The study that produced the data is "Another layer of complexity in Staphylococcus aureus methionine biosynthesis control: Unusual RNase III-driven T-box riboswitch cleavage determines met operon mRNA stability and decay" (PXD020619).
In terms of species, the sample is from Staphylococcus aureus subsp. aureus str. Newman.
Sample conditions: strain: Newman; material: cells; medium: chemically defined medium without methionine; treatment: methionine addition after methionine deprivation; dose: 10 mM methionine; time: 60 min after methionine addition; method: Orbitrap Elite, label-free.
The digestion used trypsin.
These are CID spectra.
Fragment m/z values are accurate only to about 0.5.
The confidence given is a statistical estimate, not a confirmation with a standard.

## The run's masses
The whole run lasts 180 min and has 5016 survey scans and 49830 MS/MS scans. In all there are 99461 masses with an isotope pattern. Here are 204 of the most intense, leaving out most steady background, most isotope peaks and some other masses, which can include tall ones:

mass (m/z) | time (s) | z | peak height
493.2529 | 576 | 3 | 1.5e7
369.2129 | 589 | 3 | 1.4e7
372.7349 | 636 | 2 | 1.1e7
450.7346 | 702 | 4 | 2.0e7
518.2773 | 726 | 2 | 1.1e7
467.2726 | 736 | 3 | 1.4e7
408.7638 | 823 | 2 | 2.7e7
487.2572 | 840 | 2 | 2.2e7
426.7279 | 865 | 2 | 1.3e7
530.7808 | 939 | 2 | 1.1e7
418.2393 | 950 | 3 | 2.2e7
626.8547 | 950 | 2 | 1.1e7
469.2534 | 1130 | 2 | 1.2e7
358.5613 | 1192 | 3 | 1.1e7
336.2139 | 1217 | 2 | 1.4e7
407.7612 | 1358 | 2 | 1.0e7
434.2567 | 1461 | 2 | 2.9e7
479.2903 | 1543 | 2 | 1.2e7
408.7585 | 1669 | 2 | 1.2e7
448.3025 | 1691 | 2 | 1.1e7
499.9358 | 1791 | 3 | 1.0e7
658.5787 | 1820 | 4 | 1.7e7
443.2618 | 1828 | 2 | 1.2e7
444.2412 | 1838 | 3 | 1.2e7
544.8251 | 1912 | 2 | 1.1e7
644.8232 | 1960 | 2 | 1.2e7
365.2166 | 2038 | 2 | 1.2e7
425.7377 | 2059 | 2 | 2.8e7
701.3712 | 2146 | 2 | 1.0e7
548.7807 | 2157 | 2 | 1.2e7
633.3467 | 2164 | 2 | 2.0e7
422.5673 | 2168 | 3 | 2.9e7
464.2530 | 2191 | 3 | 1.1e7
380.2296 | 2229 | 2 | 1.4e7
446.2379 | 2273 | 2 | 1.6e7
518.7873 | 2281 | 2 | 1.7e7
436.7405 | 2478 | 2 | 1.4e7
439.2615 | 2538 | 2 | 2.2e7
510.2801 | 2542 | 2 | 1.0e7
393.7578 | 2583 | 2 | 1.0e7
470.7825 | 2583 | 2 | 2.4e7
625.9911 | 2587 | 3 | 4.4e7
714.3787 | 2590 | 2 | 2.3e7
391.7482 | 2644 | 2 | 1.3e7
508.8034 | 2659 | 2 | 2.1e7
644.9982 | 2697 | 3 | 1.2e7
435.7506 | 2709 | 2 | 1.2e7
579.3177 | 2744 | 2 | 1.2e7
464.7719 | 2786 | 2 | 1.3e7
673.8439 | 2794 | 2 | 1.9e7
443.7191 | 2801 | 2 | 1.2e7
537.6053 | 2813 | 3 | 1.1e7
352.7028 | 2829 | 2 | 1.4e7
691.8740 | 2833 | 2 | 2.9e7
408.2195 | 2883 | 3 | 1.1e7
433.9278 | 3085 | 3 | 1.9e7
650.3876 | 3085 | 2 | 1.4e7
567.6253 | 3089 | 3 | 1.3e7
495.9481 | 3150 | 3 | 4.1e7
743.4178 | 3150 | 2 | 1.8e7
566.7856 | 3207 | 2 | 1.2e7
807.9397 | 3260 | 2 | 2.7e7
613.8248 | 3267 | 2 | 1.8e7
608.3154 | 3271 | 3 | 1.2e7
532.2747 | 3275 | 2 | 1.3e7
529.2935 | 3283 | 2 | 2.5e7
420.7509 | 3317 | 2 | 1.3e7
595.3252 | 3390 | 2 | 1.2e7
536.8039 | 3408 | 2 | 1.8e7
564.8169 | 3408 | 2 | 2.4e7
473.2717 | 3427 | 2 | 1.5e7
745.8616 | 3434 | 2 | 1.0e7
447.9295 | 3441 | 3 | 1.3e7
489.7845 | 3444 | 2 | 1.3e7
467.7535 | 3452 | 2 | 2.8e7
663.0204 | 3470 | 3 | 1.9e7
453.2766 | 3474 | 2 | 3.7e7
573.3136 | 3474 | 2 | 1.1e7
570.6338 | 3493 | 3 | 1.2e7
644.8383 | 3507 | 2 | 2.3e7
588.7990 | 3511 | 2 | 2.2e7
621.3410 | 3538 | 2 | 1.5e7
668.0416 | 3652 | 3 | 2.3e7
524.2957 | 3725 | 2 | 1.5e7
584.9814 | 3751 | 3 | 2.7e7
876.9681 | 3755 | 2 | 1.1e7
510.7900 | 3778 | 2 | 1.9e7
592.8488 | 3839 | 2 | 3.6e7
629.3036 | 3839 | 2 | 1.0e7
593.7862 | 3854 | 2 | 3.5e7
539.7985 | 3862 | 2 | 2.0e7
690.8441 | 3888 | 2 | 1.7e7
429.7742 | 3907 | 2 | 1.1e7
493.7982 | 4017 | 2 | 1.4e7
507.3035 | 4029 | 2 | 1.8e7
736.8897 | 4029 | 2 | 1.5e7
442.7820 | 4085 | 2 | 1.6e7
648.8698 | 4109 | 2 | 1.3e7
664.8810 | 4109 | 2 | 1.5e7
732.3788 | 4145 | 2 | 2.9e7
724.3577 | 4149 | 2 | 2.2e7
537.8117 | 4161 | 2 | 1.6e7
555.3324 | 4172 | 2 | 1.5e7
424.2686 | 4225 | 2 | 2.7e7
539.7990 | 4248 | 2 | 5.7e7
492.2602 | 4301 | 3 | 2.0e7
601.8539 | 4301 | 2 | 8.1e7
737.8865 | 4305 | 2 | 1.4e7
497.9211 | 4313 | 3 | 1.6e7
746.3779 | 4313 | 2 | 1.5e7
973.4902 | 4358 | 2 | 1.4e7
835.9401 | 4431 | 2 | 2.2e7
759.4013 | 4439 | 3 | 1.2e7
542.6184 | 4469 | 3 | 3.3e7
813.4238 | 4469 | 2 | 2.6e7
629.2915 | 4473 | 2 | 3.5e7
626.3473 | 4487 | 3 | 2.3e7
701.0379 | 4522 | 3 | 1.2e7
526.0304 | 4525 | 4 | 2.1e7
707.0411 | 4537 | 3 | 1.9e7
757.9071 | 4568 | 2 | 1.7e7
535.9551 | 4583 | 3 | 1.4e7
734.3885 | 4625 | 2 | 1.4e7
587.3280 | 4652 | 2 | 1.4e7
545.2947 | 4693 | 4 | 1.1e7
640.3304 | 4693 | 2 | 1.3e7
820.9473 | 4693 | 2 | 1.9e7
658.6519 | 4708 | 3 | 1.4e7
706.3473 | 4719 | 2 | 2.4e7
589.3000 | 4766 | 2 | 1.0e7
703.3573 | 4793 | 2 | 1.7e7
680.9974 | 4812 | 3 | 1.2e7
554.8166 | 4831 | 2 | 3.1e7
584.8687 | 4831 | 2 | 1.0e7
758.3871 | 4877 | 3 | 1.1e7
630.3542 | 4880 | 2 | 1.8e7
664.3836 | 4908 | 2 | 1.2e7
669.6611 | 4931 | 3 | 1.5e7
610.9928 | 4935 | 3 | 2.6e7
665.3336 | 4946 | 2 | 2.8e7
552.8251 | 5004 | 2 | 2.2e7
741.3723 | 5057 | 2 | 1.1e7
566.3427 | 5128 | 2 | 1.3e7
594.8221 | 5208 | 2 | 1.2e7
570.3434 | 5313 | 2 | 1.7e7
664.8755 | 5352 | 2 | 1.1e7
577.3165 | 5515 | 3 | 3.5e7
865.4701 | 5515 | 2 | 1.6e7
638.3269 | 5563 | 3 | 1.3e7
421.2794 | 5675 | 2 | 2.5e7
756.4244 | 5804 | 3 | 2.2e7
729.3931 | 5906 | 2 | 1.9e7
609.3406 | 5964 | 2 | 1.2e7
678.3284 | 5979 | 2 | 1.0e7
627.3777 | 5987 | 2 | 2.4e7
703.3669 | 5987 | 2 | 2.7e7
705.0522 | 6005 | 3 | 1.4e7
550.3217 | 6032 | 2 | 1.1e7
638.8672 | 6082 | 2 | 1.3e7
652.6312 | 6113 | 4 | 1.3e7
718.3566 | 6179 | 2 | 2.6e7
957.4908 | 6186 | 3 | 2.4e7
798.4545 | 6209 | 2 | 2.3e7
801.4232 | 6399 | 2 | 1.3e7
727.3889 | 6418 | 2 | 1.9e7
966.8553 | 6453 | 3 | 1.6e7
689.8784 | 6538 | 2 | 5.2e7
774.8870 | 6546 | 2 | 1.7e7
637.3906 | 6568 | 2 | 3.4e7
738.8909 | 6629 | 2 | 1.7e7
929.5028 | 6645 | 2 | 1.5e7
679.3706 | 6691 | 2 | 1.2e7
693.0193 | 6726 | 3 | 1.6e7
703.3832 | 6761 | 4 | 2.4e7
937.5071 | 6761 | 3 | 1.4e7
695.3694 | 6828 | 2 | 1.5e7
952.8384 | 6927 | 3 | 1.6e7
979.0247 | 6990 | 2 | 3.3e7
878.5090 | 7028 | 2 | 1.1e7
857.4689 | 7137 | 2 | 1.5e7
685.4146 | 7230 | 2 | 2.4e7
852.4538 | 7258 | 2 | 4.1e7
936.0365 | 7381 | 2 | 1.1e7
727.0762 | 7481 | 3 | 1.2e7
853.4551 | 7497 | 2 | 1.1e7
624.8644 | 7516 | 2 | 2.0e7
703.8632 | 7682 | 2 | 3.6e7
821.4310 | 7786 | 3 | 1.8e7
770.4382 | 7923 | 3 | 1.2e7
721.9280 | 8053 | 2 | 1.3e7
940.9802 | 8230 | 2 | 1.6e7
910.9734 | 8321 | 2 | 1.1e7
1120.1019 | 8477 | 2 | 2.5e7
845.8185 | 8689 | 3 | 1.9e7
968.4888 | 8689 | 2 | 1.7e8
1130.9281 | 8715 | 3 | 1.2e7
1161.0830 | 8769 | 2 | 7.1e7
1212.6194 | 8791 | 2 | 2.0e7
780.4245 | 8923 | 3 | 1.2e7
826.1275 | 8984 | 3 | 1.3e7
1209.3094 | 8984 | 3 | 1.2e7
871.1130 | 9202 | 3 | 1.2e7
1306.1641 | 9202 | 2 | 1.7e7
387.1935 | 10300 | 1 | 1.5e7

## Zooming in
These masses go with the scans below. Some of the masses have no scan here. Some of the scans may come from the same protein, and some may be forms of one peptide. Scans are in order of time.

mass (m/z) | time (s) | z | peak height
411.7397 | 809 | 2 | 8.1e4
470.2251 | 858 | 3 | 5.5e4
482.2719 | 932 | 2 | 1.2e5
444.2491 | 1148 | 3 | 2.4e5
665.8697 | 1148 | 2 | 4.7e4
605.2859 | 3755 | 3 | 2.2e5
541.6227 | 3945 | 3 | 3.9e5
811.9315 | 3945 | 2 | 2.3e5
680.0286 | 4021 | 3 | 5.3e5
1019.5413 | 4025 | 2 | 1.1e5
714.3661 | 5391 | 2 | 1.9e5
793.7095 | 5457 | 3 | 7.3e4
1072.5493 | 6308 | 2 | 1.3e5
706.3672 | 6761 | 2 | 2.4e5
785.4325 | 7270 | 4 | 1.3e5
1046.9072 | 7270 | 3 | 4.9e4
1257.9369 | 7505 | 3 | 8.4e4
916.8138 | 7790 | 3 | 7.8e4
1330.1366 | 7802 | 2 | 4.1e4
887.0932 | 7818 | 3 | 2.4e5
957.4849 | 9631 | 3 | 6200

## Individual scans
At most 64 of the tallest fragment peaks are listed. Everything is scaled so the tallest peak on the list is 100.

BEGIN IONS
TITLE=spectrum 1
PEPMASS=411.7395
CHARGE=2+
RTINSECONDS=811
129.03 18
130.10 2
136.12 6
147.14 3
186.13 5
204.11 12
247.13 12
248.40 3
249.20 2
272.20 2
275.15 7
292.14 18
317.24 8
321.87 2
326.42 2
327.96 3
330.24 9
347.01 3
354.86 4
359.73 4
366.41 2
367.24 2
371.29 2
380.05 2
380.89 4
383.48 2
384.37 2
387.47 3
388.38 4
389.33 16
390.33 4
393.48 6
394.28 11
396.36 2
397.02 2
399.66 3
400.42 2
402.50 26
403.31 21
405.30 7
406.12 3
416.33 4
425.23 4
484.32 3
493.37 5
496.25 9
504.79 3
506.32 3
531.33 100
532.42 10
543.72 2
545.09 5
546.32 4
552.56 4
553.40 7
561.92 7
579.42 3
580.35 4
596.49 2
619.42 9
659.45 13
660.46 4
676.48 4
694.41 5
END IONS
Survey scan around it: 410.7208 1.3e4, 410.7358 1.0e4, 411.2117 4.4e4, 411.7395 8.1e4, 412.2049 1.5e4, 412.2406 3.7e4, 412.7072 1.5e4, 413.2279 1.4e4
Interpretation: YKDVIGK (high)
Protein: Valine--tRNA ligase (valS, A6QHJ8)
Labelled peaks:
129.03: y1-H2O
147.14: y1
186.13: y2-H2O
204.11: y2
275.15: b2-NH3
292.14: b2
317.24: y3
389.33: b3-H2O
416.33: y4
506.32: b4
531.33: y5
532.42: y5 isotope
619.42: b5
659.45: y6
660.46: y6 isotope
676.48: b6

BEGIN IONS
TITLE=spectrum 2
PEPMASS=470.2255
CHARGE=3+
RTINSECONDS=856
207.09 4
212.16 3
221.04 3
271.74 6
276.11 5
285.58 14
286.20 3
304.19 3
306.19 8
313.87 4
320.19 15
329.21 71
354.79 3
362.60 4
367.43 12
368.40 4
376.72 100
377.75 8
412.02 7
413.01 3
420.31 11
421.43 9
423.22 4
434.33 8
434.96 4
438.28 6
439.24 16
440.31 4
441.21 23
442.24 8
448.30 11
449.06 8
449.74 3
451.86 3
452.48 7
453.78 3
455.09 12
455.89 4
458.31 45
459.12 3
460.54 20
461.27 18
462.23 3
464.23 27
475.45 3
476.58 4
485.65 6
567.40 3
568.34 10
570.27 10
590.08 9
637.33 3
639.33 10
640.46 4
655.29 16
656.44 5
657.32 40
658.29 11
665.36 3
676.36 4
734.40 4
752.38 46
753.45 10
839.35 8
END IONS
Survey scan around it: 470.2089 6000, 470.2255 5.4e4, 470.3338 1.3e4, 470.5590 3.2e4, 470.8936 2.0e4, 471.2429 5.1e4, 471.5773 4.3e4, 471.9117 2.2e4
Interpretation: RFHESPSEYTR (high)
Protein: UvrABC system protein A (uvrA, P63382)
Labelled peaks:
285.58: b4^2
304.19: b2
329.21: b5^2
376.72: y6^2
420.31: y7^2
423.22: b3-H2O
439.24: y3
440.31: y3 isotope
441.21: b3
442.24: b3 isotope
464.23: prec-H2O^3
567.40: b9^2
568.34: y4
570.27: b4
637.33: y5-H2O
639.33: b5-H2O
640.46: b5-H2O isotope
655.29: y5
656.44: y5 isotope
657.32: b5
658.29: b5 isotope
734.40: y6-H2O
752.38: y6
753.45: y6 isotope
839.35: y7

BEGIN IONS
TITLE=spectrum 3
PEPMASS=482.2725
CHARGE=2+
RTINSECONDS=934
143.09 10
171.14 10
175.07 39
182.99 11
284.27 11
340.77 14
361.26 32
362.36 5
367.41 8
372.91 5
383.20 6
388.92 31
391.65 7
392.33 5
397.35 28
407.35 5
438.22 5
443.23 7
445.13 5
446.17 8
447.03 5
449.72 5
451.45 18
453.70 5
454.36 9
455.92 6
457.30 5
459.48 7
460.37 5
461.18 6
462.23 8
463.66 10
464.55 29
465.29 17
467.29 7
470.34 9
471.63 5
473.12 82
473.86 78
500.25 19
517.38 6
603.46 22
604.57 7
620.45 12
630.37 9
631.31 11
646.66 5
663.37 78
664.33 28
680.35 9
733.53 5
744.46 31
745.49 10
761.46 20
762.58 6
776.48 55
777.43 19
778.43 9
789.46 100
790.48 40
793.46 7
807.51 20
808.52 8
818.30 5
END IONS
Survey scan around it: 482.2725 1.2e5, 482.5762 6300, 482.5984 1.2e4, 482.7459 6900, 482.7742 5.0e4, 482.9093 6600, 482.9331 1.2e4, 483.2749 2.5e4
Interpretation: GIIYRGER (high)
Protein: Valine--tRNA ligase (valS, A6QHJ8)
Labelled peaks:
143.09: a2
171.14: b2
175.07: y1
284.27: b3
340.77: y5^2
361.26: y3
362.36: y3 isotope
397.35: y6^2
473.12: prec-H2O^2
517.38: y4
603.46: b5
604.57: b5 isotope
663.37: y5-NH3
664.33: y5-NH3 isotope
680.35: y5
761.46: a7
776.48: y6-NH3
777.43: y6-NH3 isotope
789.46: b7
790.48: b7 isotope
793.46: y6

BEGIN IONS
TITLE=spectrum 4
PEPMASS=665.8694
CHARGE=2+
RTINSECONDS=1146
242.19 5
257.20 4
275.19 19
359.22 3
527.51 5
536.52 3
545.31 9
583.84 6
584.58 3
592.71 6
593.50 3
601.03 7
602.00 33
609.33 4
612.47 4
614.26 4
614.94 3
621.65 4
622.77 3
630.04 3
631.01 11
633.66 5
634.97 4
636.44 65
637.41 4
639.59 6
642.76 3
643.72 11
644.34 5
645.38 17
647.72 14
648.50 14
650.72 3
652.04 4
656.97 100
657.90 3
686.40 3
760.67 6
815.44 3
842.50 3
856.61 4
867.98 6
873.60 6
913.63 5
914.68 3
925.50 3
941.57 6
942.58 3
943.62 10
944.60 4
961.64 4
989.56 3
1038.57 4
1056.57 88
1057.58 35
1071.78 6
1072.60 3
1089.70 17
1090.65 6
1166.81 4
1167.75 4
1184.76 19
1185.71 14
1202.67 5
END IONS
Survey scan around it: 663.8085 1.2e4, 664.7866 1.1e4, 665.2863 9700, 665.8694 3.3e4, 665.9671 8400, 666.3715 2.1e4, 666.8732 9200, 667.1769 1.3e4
Interpretation: LQSELDRVDKK (high)
Protein: Valine--tRNA ligase (valS, A6QHJ8)
Labelled peaks:
242.19: b2
257.20: y2-H2O
275.19: y2
545.31: y9^2
645.38: y5
656.97: prec-H2O^2
686.40: b6
842.50: b7
856.61: y7-NH3
873.60: y7
913.63: a8
941.57: b8
942.58: b8 isotope
1038.57: b9-H2O
1056.57: b9
1057.58: b9 isotope
1071.78: y9-H2O
1089.70: y9
1090.65: y9 isotope
1166.81: b10-H2O
1167.75: b10-NH3
1184.76: b10
1185.71: b10 isotope

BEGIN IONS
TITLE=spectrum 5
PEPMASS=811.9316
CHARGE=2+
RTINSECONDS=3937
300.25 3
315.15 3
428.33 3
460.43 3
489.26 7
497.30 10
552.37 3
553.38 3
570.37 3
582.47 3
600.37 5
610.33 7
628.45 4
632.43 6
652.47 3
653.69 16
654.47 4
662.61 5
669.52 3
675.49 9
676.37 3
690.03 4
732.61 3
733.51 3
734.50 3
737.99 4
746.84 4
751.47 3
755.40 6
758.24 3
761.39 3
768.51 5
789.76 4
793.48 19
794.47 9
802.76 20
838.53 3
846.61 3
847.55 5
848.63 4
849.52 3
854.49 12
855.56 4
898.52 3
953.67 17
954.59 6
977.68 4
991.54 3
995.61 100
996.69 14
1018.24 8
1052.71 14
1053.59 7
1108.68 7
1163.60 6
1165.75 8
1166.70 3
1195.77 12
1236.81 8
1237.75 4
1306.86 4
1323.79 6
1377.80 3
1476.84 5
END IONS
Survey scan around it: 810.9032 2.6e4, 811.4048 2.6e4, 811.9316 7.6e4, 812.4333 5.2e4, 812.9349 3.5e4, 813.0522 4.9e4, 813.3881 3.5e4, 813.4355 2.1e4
Interpretation: IWQSLPHEGDTIVK (high)
Protein: Valine--tRNA ligase (valS, A6QHJ8)
Labelled peaks:
300.25: b2
428.33: b3
460.43: y4
497.30: b4-H2O
600.37: a5
610.33: b5-H2O
628.45: b5
632.43: y6
653.69: y12-H2O^2
662.61: y12^2
761.39: y7
802.76: prec-H2O^2
898.52: y8
977.68: y9-H2O
991.54: b8
995.61: y9
996.69: y9 isotope
1108.68: y10
1163.60: b10
1195.77: y11
1323.79: y12
1377.80: b12
1476.84: b13

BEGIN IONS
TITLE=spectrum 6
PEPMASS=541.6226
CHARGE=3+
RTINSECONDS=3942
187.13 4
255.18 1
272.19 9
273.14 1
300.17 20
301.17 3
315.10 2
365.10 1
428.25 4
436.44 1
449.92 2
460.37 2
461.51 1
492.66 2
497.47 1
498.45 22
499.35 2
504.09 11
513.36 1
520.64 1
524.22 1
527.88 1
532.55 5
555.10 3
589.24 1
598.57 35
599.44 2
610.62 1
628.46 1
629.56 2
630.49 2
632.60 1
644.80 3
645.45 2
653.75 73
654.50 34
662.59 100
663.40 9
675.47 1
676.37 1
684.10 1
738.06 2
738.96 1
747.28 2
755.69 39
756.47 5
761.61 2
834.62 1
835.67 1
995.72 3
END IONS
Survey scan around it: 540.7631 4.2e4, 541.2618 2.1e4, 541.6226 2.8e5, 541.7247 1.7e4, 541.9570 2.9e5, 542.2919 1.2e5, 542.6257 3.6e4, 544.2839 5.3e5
The same neutral mass as scan 5, at another charge and at about the same time. The peaks in common include that scan's b2, b3, y9 and y12^2.
Interpretation: IWQSLPHEGDTIVK (high)
Protein: Valine--tRNA ligase (valS, A6QHJ8)
Labelled peaks:
272.19: a2
300.17: b2
428.25: b3
449.92: y8^2
498.45: y9^2
504.09: y13^3
555.10: y10^2
598.57: y11^2
662.59: y12^2
755.69: y13^2
995.72: y9

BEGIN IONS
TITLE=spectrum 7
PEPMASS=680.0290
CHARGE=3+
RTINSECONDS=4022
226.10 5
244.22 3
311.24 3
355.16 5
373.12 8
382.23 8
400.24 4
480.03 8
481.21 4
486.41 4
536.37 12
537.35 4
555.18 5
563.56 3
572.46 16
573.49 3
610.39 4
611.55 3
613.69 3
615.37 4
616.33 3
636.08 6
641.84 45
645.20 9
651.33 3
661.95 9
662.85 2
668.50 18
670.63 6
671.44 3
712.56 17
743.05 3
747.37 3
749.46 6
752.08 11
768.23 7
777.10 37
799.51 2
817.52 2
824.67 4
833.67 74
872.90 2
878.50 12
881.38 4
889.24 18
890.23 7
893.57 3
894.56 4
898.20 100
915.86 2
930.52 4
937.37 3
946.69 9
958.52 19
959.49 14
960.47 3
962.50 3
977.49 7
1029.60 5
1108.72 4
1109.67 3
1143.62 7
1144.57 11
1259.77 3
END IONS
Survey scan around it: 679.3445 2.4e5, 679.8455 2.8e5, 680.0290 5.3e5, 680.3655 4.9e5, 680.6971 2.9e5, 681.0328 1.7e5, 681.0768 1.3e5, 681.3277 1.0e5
Interpretation: DKEIETTLSQNKDYLIK (high)
Protein: Valine--tRNA ligase (valS, A6QHJ8)
Labelled peaks:
226.10: b2-H2O
244.22: b2
486.41: b4
536.37: y4
537.35: y4 isotope
615.37: b5
641.84: y16^3
651.33: y5
661.95: y11^2
712.56: y12^2
752.08: b13^2
777.10: y13^2
817.52: b7
833.67: y14^2 or b14^2
893.57: y7
898.20: y15^2
930.52: b8
946.69: b16^2
1108.72: y9
1109.67: y9 isotope
1259.77: b11

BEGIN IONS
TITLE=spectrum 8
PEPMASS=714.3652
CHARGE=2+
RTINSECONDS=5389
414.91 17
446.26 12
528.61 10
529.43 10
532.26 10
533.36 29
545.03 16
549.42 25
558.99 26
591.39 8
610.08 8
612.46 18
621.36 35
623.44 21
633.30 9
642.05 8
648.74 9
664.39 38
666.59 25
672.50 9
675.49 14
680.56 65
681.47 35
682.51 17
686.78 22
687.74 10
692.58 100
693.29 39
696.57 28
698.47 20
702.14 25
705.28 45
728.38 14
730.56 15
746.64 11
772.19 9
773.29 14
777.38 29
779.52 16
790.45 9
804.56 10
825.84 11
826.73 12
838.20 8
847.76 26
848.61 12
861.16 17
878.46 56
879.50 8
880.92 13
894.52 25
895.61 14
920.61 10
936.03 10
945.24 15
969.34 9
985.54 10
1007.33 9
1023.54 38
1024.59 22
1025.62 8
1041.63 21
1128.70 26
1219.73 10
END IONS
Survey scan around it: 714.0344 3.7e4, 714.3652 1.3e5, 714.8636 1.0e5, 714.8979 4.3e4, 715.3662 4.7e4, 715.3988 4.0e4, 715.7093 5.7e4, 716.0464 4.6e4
Interpretation: SVLSYTLDNIM[+15.9949]R (high)
Protein: Valine--tRNA ligase (valS, A6QHJ8)
Labelled peaks:
532.26: b5-H2O or y4-NH3
549.42: y4
621.36: y10^2
664.39: y5
705.28: prec-H2O^2
777.38: y6
878.46: y7
1041.63: y8
1128.70: y9

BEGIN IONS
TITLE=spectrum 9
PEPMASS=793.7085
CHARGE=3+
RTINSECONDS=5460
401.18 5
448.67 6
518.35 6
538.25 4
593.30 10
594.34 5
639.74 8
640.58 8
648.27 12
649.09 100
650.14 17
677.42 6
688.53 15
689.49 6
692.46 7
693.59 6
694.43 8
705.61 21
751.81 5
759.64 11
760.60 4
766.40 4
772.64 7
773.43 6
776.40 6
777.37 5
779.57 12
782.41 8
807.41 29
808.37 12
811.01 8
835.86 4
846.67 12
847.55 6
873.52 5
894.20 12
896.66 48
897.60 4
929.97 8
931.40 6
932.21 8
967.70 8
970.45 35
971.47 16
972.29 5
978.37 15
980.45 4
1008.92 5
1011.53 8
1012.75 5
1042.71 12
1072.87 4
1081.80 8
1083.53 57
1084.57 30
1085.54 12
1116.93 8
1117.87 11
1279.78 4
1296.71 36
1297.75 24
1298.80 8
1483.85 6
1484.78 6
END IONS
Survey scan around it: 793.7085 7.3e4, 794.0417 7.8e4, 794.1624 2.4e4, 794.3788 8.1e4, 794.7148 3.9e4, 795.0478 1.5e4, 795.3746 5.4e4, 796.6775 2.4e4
Interpretation: M[+15.9949]QGYD[-18.0106]TLYLPGMDHAGIATQAK (medium); else M[+15.9949]QGYDT[-18.0106]LYLPGMDHAGIATQAK (very low)
Protein: Valine--tRNA ligase (valS, A6QHJ8)
Labelled peaks (best match):
518.35: y5
593.30: b5
594.34: b5 isotope
649.09: y13^2
688.53: y7
689.49: y7 isotope
694.43: b6
705.61: y14^2
759.64: y8
760.60: y8 isotope
807.41: b7
808.37: b7 isotope
811.01: b14^2
846.67: b15^2
894.20: y17^2
896.66: y9
897.60: y9 isotope
931.40: b17^2
970.45: b8
971.47: b8 isotope
1011.53: y10
1081.80: b20^2
1083.53: b9
1084.57: b9 isotope
1116.93: y21^2 or b21^2
1296.71: y13
1297.75: y13 isotope

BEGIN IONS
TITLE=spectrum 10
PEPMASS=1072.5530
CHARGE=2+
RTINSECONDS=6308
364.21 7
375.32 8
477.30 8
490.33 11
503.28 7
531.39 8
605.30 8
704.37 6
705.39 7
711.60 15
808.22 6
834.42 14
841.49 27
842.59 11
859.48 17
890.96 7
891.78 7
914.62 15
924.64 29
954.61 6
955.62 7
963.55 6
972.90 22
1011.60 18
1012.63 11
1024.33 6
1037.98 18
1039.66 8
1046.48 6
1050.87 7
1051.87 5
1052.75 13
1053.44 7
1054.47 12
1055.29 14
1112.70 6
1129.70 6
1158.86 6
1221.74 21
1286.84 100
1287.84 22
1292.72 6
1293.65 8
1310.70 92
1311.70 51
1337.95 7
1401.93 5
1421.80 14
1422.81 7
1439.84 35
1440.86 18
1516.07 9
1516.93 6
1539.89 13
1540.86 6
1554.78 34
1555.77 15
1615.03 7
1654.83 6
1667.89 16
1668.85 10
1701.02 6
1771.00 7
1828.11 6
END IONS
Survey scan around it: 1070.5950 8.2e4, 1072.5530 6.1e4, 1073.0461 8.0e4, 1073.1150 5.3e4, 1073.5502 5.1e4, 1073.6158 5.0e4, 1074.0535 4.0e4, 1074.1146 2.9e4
Interpretation: SIYILDEPTTGLHVDDISR (fairly high)
Protein: a variant or close relative of UvrABC system protein A (uvrA, P63382)
Labelled peaks:
364.21: b3
375.32: y3
477.30: b4
490.33: y4
605.30: y5
704.37: y6
705.39: b6
711.60: y13-H2O^2
834.42: b7
841.49: y7
842.59: y7 isotope
890.96: y16^2
954.61: y8
963.55: y17-H2O^2
972.90: y17^2
1011.60: y9
1012.63: y9 isotope
1112.70: y10
1292.72: y12-H2O
1293.65: y12-NH3
1310.70: y12
1311.70: y12 isotope
1421.80: y13-H2O
1439.84: y13
1539.89: b14
1540.86: b14 isotope
1554.78: y14
1555.77: y14 isotope
1654.83: b15
1667.89: y15
1668.85: y15 isotope

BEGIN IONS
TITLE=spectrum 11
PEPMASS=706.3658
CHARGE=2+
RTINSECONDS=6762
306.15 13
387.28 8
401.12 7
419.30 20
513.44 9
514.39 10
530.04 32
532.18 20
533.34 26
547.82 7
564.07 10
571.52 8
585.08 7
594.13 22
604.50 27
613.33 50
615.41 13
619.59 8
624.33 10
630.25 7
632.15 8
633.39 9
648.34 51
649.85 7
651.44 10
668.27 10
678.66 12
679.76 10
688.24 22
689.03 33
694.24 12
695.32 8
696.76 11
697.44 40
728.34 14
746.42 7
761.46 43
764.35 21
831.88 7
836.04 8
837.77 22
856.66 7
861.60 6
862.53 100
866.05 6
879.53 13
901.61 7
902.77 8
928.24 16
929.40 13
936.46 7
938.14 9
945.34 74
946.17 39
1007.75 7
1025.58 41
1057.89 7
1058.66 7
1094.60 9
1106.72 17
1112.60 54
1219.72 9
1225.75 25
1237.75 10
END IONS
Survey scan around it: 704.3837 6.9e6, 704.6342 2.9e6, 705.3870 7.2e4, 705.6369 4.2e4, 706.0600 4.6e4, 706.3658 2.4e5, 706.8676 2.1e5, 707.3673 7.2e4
Against scan 8, the neutral mass is about 16.00 Da lighter. Moved by the same mass: scan 8's y4 to 533.34, y5 to 648.34, y6 to 761.46, y7 to 862.53, y8 to 1025.58.
Interpretation: SVLSYTLDNIMR (high)
Protein: Valine--tRNA ligase (valS, A6QHJ8)
Labelled peaks:
306.15: y2
387.28: b4
419.30: y3
513.44: y8^2
533.34: y4
547.82: y9-H2O^2
604.50: y10-H2O^2
613.33: y10^2
633.39: b6-H2O
648.34: y5
651.44: b6
697.44: prec-H2O^2
746.42: b7-H2O
761.46: y6
764.35: b7
861.60: b8-H2O
862.53: y7
879.53: b8
1025.58: y8
1094.60: y9-H2O
1106.72: b10
1112.60: y9
1219.72: b11-H2O
1225.75: y10
1237.75: b11

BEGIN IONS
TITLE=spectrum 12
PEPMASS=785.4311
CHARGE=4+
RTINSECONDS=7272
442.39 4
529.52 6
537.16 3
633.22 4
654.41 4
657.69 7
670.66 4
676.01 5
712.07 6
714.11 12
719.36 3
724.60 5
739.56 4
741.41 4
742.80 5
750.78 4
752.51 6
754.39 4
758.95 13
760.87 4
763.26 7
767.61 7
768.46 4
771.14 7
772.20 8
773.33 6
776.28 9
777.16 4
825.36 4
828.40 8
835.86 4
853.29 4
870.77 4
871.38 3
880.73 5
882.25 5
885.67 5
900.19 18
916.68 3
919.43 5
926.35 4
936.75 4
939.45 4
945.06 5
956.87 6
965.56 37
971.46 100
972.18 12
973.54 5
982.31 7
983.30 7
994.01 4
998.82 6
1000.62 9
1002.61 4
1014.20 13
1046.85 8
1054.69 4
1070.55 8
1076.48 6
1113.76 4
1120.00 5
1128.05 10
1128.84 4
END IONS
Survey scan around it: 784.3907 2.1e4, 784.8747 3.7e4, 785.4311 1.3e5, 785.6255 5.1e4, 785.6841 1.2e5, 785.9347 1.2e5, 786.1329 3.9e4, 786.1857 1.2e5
Interpretation: VKPGLYDKIEGIDQLDKIIDIDQSPIGR (high)
Protein: UvrABC system protein A (uvrA, P63382)
Labelled peaks:
714.11: b19^3
772.20: y7
900.19: b24^3
965.56: y26-H2O^3 or y26-NH3^3
971.46: y26^3
1000.62: y9
1070.55: b19^2
1128.05: b20^2

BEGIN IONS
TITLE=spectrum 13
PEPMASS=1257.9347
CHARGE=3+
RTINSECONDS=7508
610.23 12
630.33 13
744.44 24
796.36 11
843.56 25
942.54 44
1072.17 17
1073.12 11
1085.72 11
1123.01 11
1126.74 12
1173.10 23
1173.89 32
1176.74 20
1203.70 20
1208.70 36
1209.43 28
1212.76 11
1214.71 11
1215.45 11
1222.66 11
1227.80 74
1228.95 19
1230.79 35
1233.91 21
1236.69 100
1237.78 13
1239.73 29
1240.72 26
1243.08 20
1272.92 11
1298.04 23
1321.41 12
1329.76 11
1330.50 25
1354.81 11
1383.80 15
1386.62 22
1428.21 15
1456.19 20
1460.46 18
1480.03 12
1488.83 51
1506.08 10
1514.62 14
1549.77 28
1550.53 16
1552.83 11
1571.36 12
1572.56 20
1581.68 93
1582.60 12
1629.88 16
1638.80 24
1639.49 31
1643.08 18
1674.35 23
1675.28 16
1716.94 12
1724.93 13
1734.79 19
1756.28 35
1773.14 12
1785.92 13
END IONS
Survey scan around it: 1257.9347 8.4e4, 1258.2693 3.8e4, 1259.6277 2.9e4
Interpretation: YPYADGEGFIEIATTRPETM[+15.9949]LGDTAIVVNPNDER at M+1 (fairly high); else YPYADGEGFIEIATTRP[+15.9949]ETMLGDTAIVVNPNDER at M+1 (very low)
Protein: Valine--tRNA ligase (valS, A6QHJ8)
Labelled peaks (best match):
610.23: b5
630.33: y5
744.44: y6
796.36: b7
843.56: y7
942.54: y8
1072.17: y19^2
1123.01: y20^2
1126.74: y10
1173.10: y21^2
1203.70: y33^3
1208.70: y22^2
1215.45: b22^2
1227.80: y11
1228.95: y11 isotope
1272.92: b23^2
1329.76: y24^2
1386.62: y25^2
1514.62: b28^2
1552.83: y28^2
1571.36: b29^2
1572.56: y29-H2O^2
1581.68: y29^2
1638.80: y30^2
1674.35: y31^2
1734.79: b32^2
1756.28: y32^2

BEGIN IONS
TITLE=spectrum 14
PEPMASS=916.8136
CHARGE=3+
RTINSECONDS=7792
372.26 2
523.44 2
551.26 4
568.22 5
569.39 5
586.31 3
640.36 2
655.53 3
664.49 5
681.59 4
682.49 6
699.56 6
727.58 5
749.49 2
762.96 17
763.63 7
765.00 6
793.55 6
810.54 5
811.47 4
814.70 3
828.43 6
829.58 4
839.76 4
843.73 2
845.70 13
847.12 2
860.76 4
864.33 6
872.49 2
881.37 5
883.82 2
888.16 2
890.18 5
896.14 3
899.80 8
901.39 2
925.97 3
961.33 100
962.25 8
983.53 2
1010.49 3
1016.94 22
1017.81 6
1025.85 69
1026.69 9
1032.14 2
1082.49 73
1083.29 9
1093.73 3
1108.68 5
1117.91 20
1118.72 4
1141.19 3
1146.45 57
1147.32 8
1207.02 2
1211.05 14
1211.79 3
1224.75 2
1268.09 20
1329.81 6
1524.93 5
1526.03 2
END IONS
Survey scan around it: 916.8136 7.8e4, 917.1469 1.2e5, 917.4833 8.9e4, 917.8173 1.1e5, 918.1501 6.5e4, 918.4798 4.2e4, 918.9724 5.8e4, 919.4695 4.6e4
Interpretation: TLNEGAIEPWIPTSSDFYPTLLKR (fairly high)
Protein: UvrABC system protein A (uvrA, P63382)
Labelled peaks:
586.31: b6
682.49: b7-NH3
699.56: b7
727.58: y6
762.96: y13^2
828.43: b8
829.58: b8 isotope
845.70: y22^3
961.33: y16^2
1016.94: y17-H2O^2 or y17-NH3^2
1025.85: y17^2
1082.49: y18^2
1117.91: y19^2
1146.45: y20^2
1211.05: y21^2
1224.75: b11
1268.09: y22^2
1524.93: y13
1526.03: y13 isotope

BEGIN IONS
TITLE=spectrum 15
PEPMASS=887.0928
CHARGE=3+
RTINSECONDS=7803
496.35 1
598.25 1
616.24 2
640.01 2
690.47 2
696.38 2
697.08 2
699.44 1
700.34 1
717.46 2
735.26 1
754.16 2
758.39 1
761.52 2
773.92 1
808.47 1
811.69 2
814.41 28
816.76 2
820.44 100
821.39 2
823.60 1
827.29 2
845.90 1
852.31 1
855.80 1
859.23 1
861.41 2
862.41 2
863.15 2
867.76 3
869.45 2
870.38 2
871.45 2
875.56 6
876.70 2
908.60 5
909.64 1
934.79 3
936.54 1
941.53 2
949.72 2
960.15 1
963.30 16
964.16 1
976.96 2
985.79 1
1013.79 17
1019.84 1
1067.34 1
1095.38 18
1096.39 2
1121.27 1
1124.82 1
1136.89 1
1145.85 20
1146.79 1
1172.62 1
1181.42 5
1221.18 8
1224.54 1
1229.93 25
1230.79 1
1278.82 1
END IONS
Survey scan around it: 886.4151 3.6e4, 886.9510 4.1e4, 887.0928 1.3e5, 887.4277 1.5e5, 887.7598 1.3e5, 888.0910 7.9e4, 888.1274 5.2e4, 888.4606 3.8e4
Interpretation: SNPATYTGVFDDIRDVFAQTNEAK (high)
Protein: UvrABC system protein A (uvrA, P63382)
Labelled peaks:
696.38: y12^2
754.16: y13^2
761.52: y7
814.41: y22-H2O^3 or y22-NH3^3
820.44: y22^3
908.60: y8
909.64: y8 isotope
934.79: y16^2
963.30: y17^2
1013.79: y18^2
1095.38: y19^2
1145.85: y20^2
1181.42: y21^2
1229.93: y22^2

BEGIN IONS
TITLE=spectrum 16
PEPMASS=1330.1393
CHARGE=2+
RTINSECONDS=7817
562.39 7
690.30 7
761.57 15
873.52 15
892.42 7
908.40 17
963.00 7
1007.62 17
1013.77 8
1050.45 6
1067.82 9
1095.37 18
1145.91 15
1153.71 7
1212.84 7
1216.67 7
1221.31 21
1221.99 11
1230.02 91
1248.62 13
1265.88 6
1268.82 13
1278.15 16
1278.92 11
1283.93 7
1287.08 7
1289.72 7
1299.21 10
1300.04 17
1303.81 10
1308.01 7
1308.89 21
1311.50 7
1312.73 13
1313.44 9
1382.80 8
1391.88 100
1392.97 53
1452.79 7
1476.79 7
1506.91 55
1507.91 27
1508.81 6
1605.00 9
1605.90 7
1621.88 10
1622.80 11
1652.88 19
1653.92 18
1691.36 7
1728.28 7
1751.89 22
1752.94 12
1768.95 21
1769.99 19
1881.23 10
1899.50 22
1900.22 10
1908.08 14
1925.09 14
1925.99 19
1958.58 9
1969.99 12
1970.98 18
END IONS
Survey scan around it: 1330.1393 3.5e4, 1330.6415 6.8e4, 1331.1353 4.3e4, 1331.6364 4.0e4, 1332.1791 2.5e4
The same neutral mass as scan 15, at another charge and at about the same time. The peaks in common include scan 15's y7, y8, y17^2, y18^2, y19^2, y20^2 and y22^2.
Interpretation: SNPATYTGVFDDIRDVFAQTNEAK (high)
Protein: UvrABC system protein A (uvrA, P63382)
Labelled peaks:
562.39: y5
690.30: y6
761.57: y7
873.52: b9-H2O
908.40: y8
963.00: y17^2
1007.62: y9
1013.77: y18^2
1095.37: y19^2
1145.91: y20^2
1153.71: b11
1230.02: y22^2
1391.88: y12
1392.97: y12 isotope
1506.91: y13
1507.91: y13 isotope
1621.88: y14
1622.80: y14 isotope
1652.88: b15
1653.92: b15 isotope
1751.89: b16
1752.94: b16 isotope
1768.95: y15
1769.99: y15 isotope
1908.08: y17-NH3
1925.09: y17
1925.99: y17 isotope
1969.99: b18
1970.98: b18 isotope

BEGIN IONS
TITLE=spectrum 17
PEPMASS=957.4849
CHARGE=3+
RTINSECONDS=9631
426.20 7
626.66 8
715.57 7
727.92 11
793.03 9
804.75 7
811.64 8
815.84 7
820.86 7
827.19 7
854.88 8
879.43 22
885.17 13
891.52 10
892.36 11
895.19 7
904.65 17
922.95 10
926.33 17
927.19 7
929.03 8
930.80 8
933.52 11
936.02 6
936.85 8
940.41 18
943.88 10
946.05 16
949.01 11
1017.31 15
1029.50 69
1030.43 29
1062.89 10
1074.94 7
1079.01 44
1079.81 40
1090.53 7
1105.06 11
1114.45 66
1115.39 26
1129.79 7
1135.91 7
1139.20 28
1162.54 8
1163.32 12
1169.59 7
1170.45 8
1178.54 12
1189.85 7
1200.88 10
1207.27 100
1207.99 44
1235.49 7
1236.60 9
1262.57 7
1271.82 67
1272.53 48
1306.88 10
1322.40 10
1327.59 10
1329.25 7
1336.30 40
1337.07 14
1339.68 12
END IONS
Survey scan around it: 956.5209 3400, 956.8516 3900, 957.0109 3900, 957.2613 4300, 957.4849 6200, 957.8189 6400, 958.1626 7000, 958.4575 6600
Interpretation: unknown

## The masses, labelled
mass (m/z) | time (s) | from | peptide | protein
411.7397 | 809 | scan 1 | YKDVIGK | valS
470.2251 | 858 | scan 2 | RFHESPSEYTR | uvrA
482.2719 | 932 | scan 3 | GIIYRGER | valS
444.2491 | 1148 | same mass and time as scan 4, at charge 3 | LQSELDRVDKK | valS
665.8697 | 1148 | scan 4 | LQSELDRVDKK | valS
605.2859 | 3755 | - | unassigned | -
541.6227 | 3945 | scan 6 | IWQSLPHEGDTIVK | valS
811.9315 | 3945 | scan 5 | IWQSLPHEGDTIVK | valS
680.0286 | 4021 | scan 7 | DKEIETTLSQNKDYLIK | valS
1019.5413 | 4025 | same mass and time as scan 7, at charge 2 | DKEIETTLSQNKDYLIK | valS
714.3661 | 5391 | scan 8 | SVLSYTLDNIM[+15.9949]R | valS
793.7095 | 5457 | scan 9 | M[+15.9949]QGYD[-18.0106]TLYLPGMDHAGIATQAK (site uncertain) | valS
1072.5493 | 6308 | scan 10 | SIYILDEPTTGLHVDDISR | a variant or close relative of uvrA
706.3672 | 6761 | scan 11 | SVLSYTLDNIMR | valS
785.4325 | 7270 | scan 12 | VKPGLYDKIEGIDQLDKIIDIDQSPIGR | uvrA
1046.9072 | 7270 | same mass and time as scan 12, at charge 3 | VKPGLYDKIEGIDQLDKIIDIDQSPIGR | uvrA
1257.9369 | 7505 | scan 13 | YPYADGEGFIEIATTRPETM[+15.9949]LGDTAIVVNPNDER at M+1 (site uncertain) | valS
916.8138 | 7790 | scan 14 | TLNEGAIEPWIPTSSDFYPTLLKR | uvrA
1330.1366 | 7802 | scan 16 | SNPATYTGVFDDIRDVFAQTNEAK | uvrA
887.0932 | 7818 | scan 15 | SNPATYTGVFDDIRDVFAQTNEAK | uvrA
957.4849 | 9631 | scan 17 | unassigned | -

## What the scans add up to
- Scans 1, 3, 4, 5, 6, 7, 8, 9, 11 and 13: 8 peptides of Valine--tRNA ligase (valS, A6QHJ8). These scans cover residues 70-91, 165-172, 203-243, 667-678, 691-704, 756-772 and 825-835 of its 876 residues.
- Scans 2, 10, 12, 14, 15 and 16: 5 peptides of UvrABC system protein A (uvrA, P63382) or of its close relatives.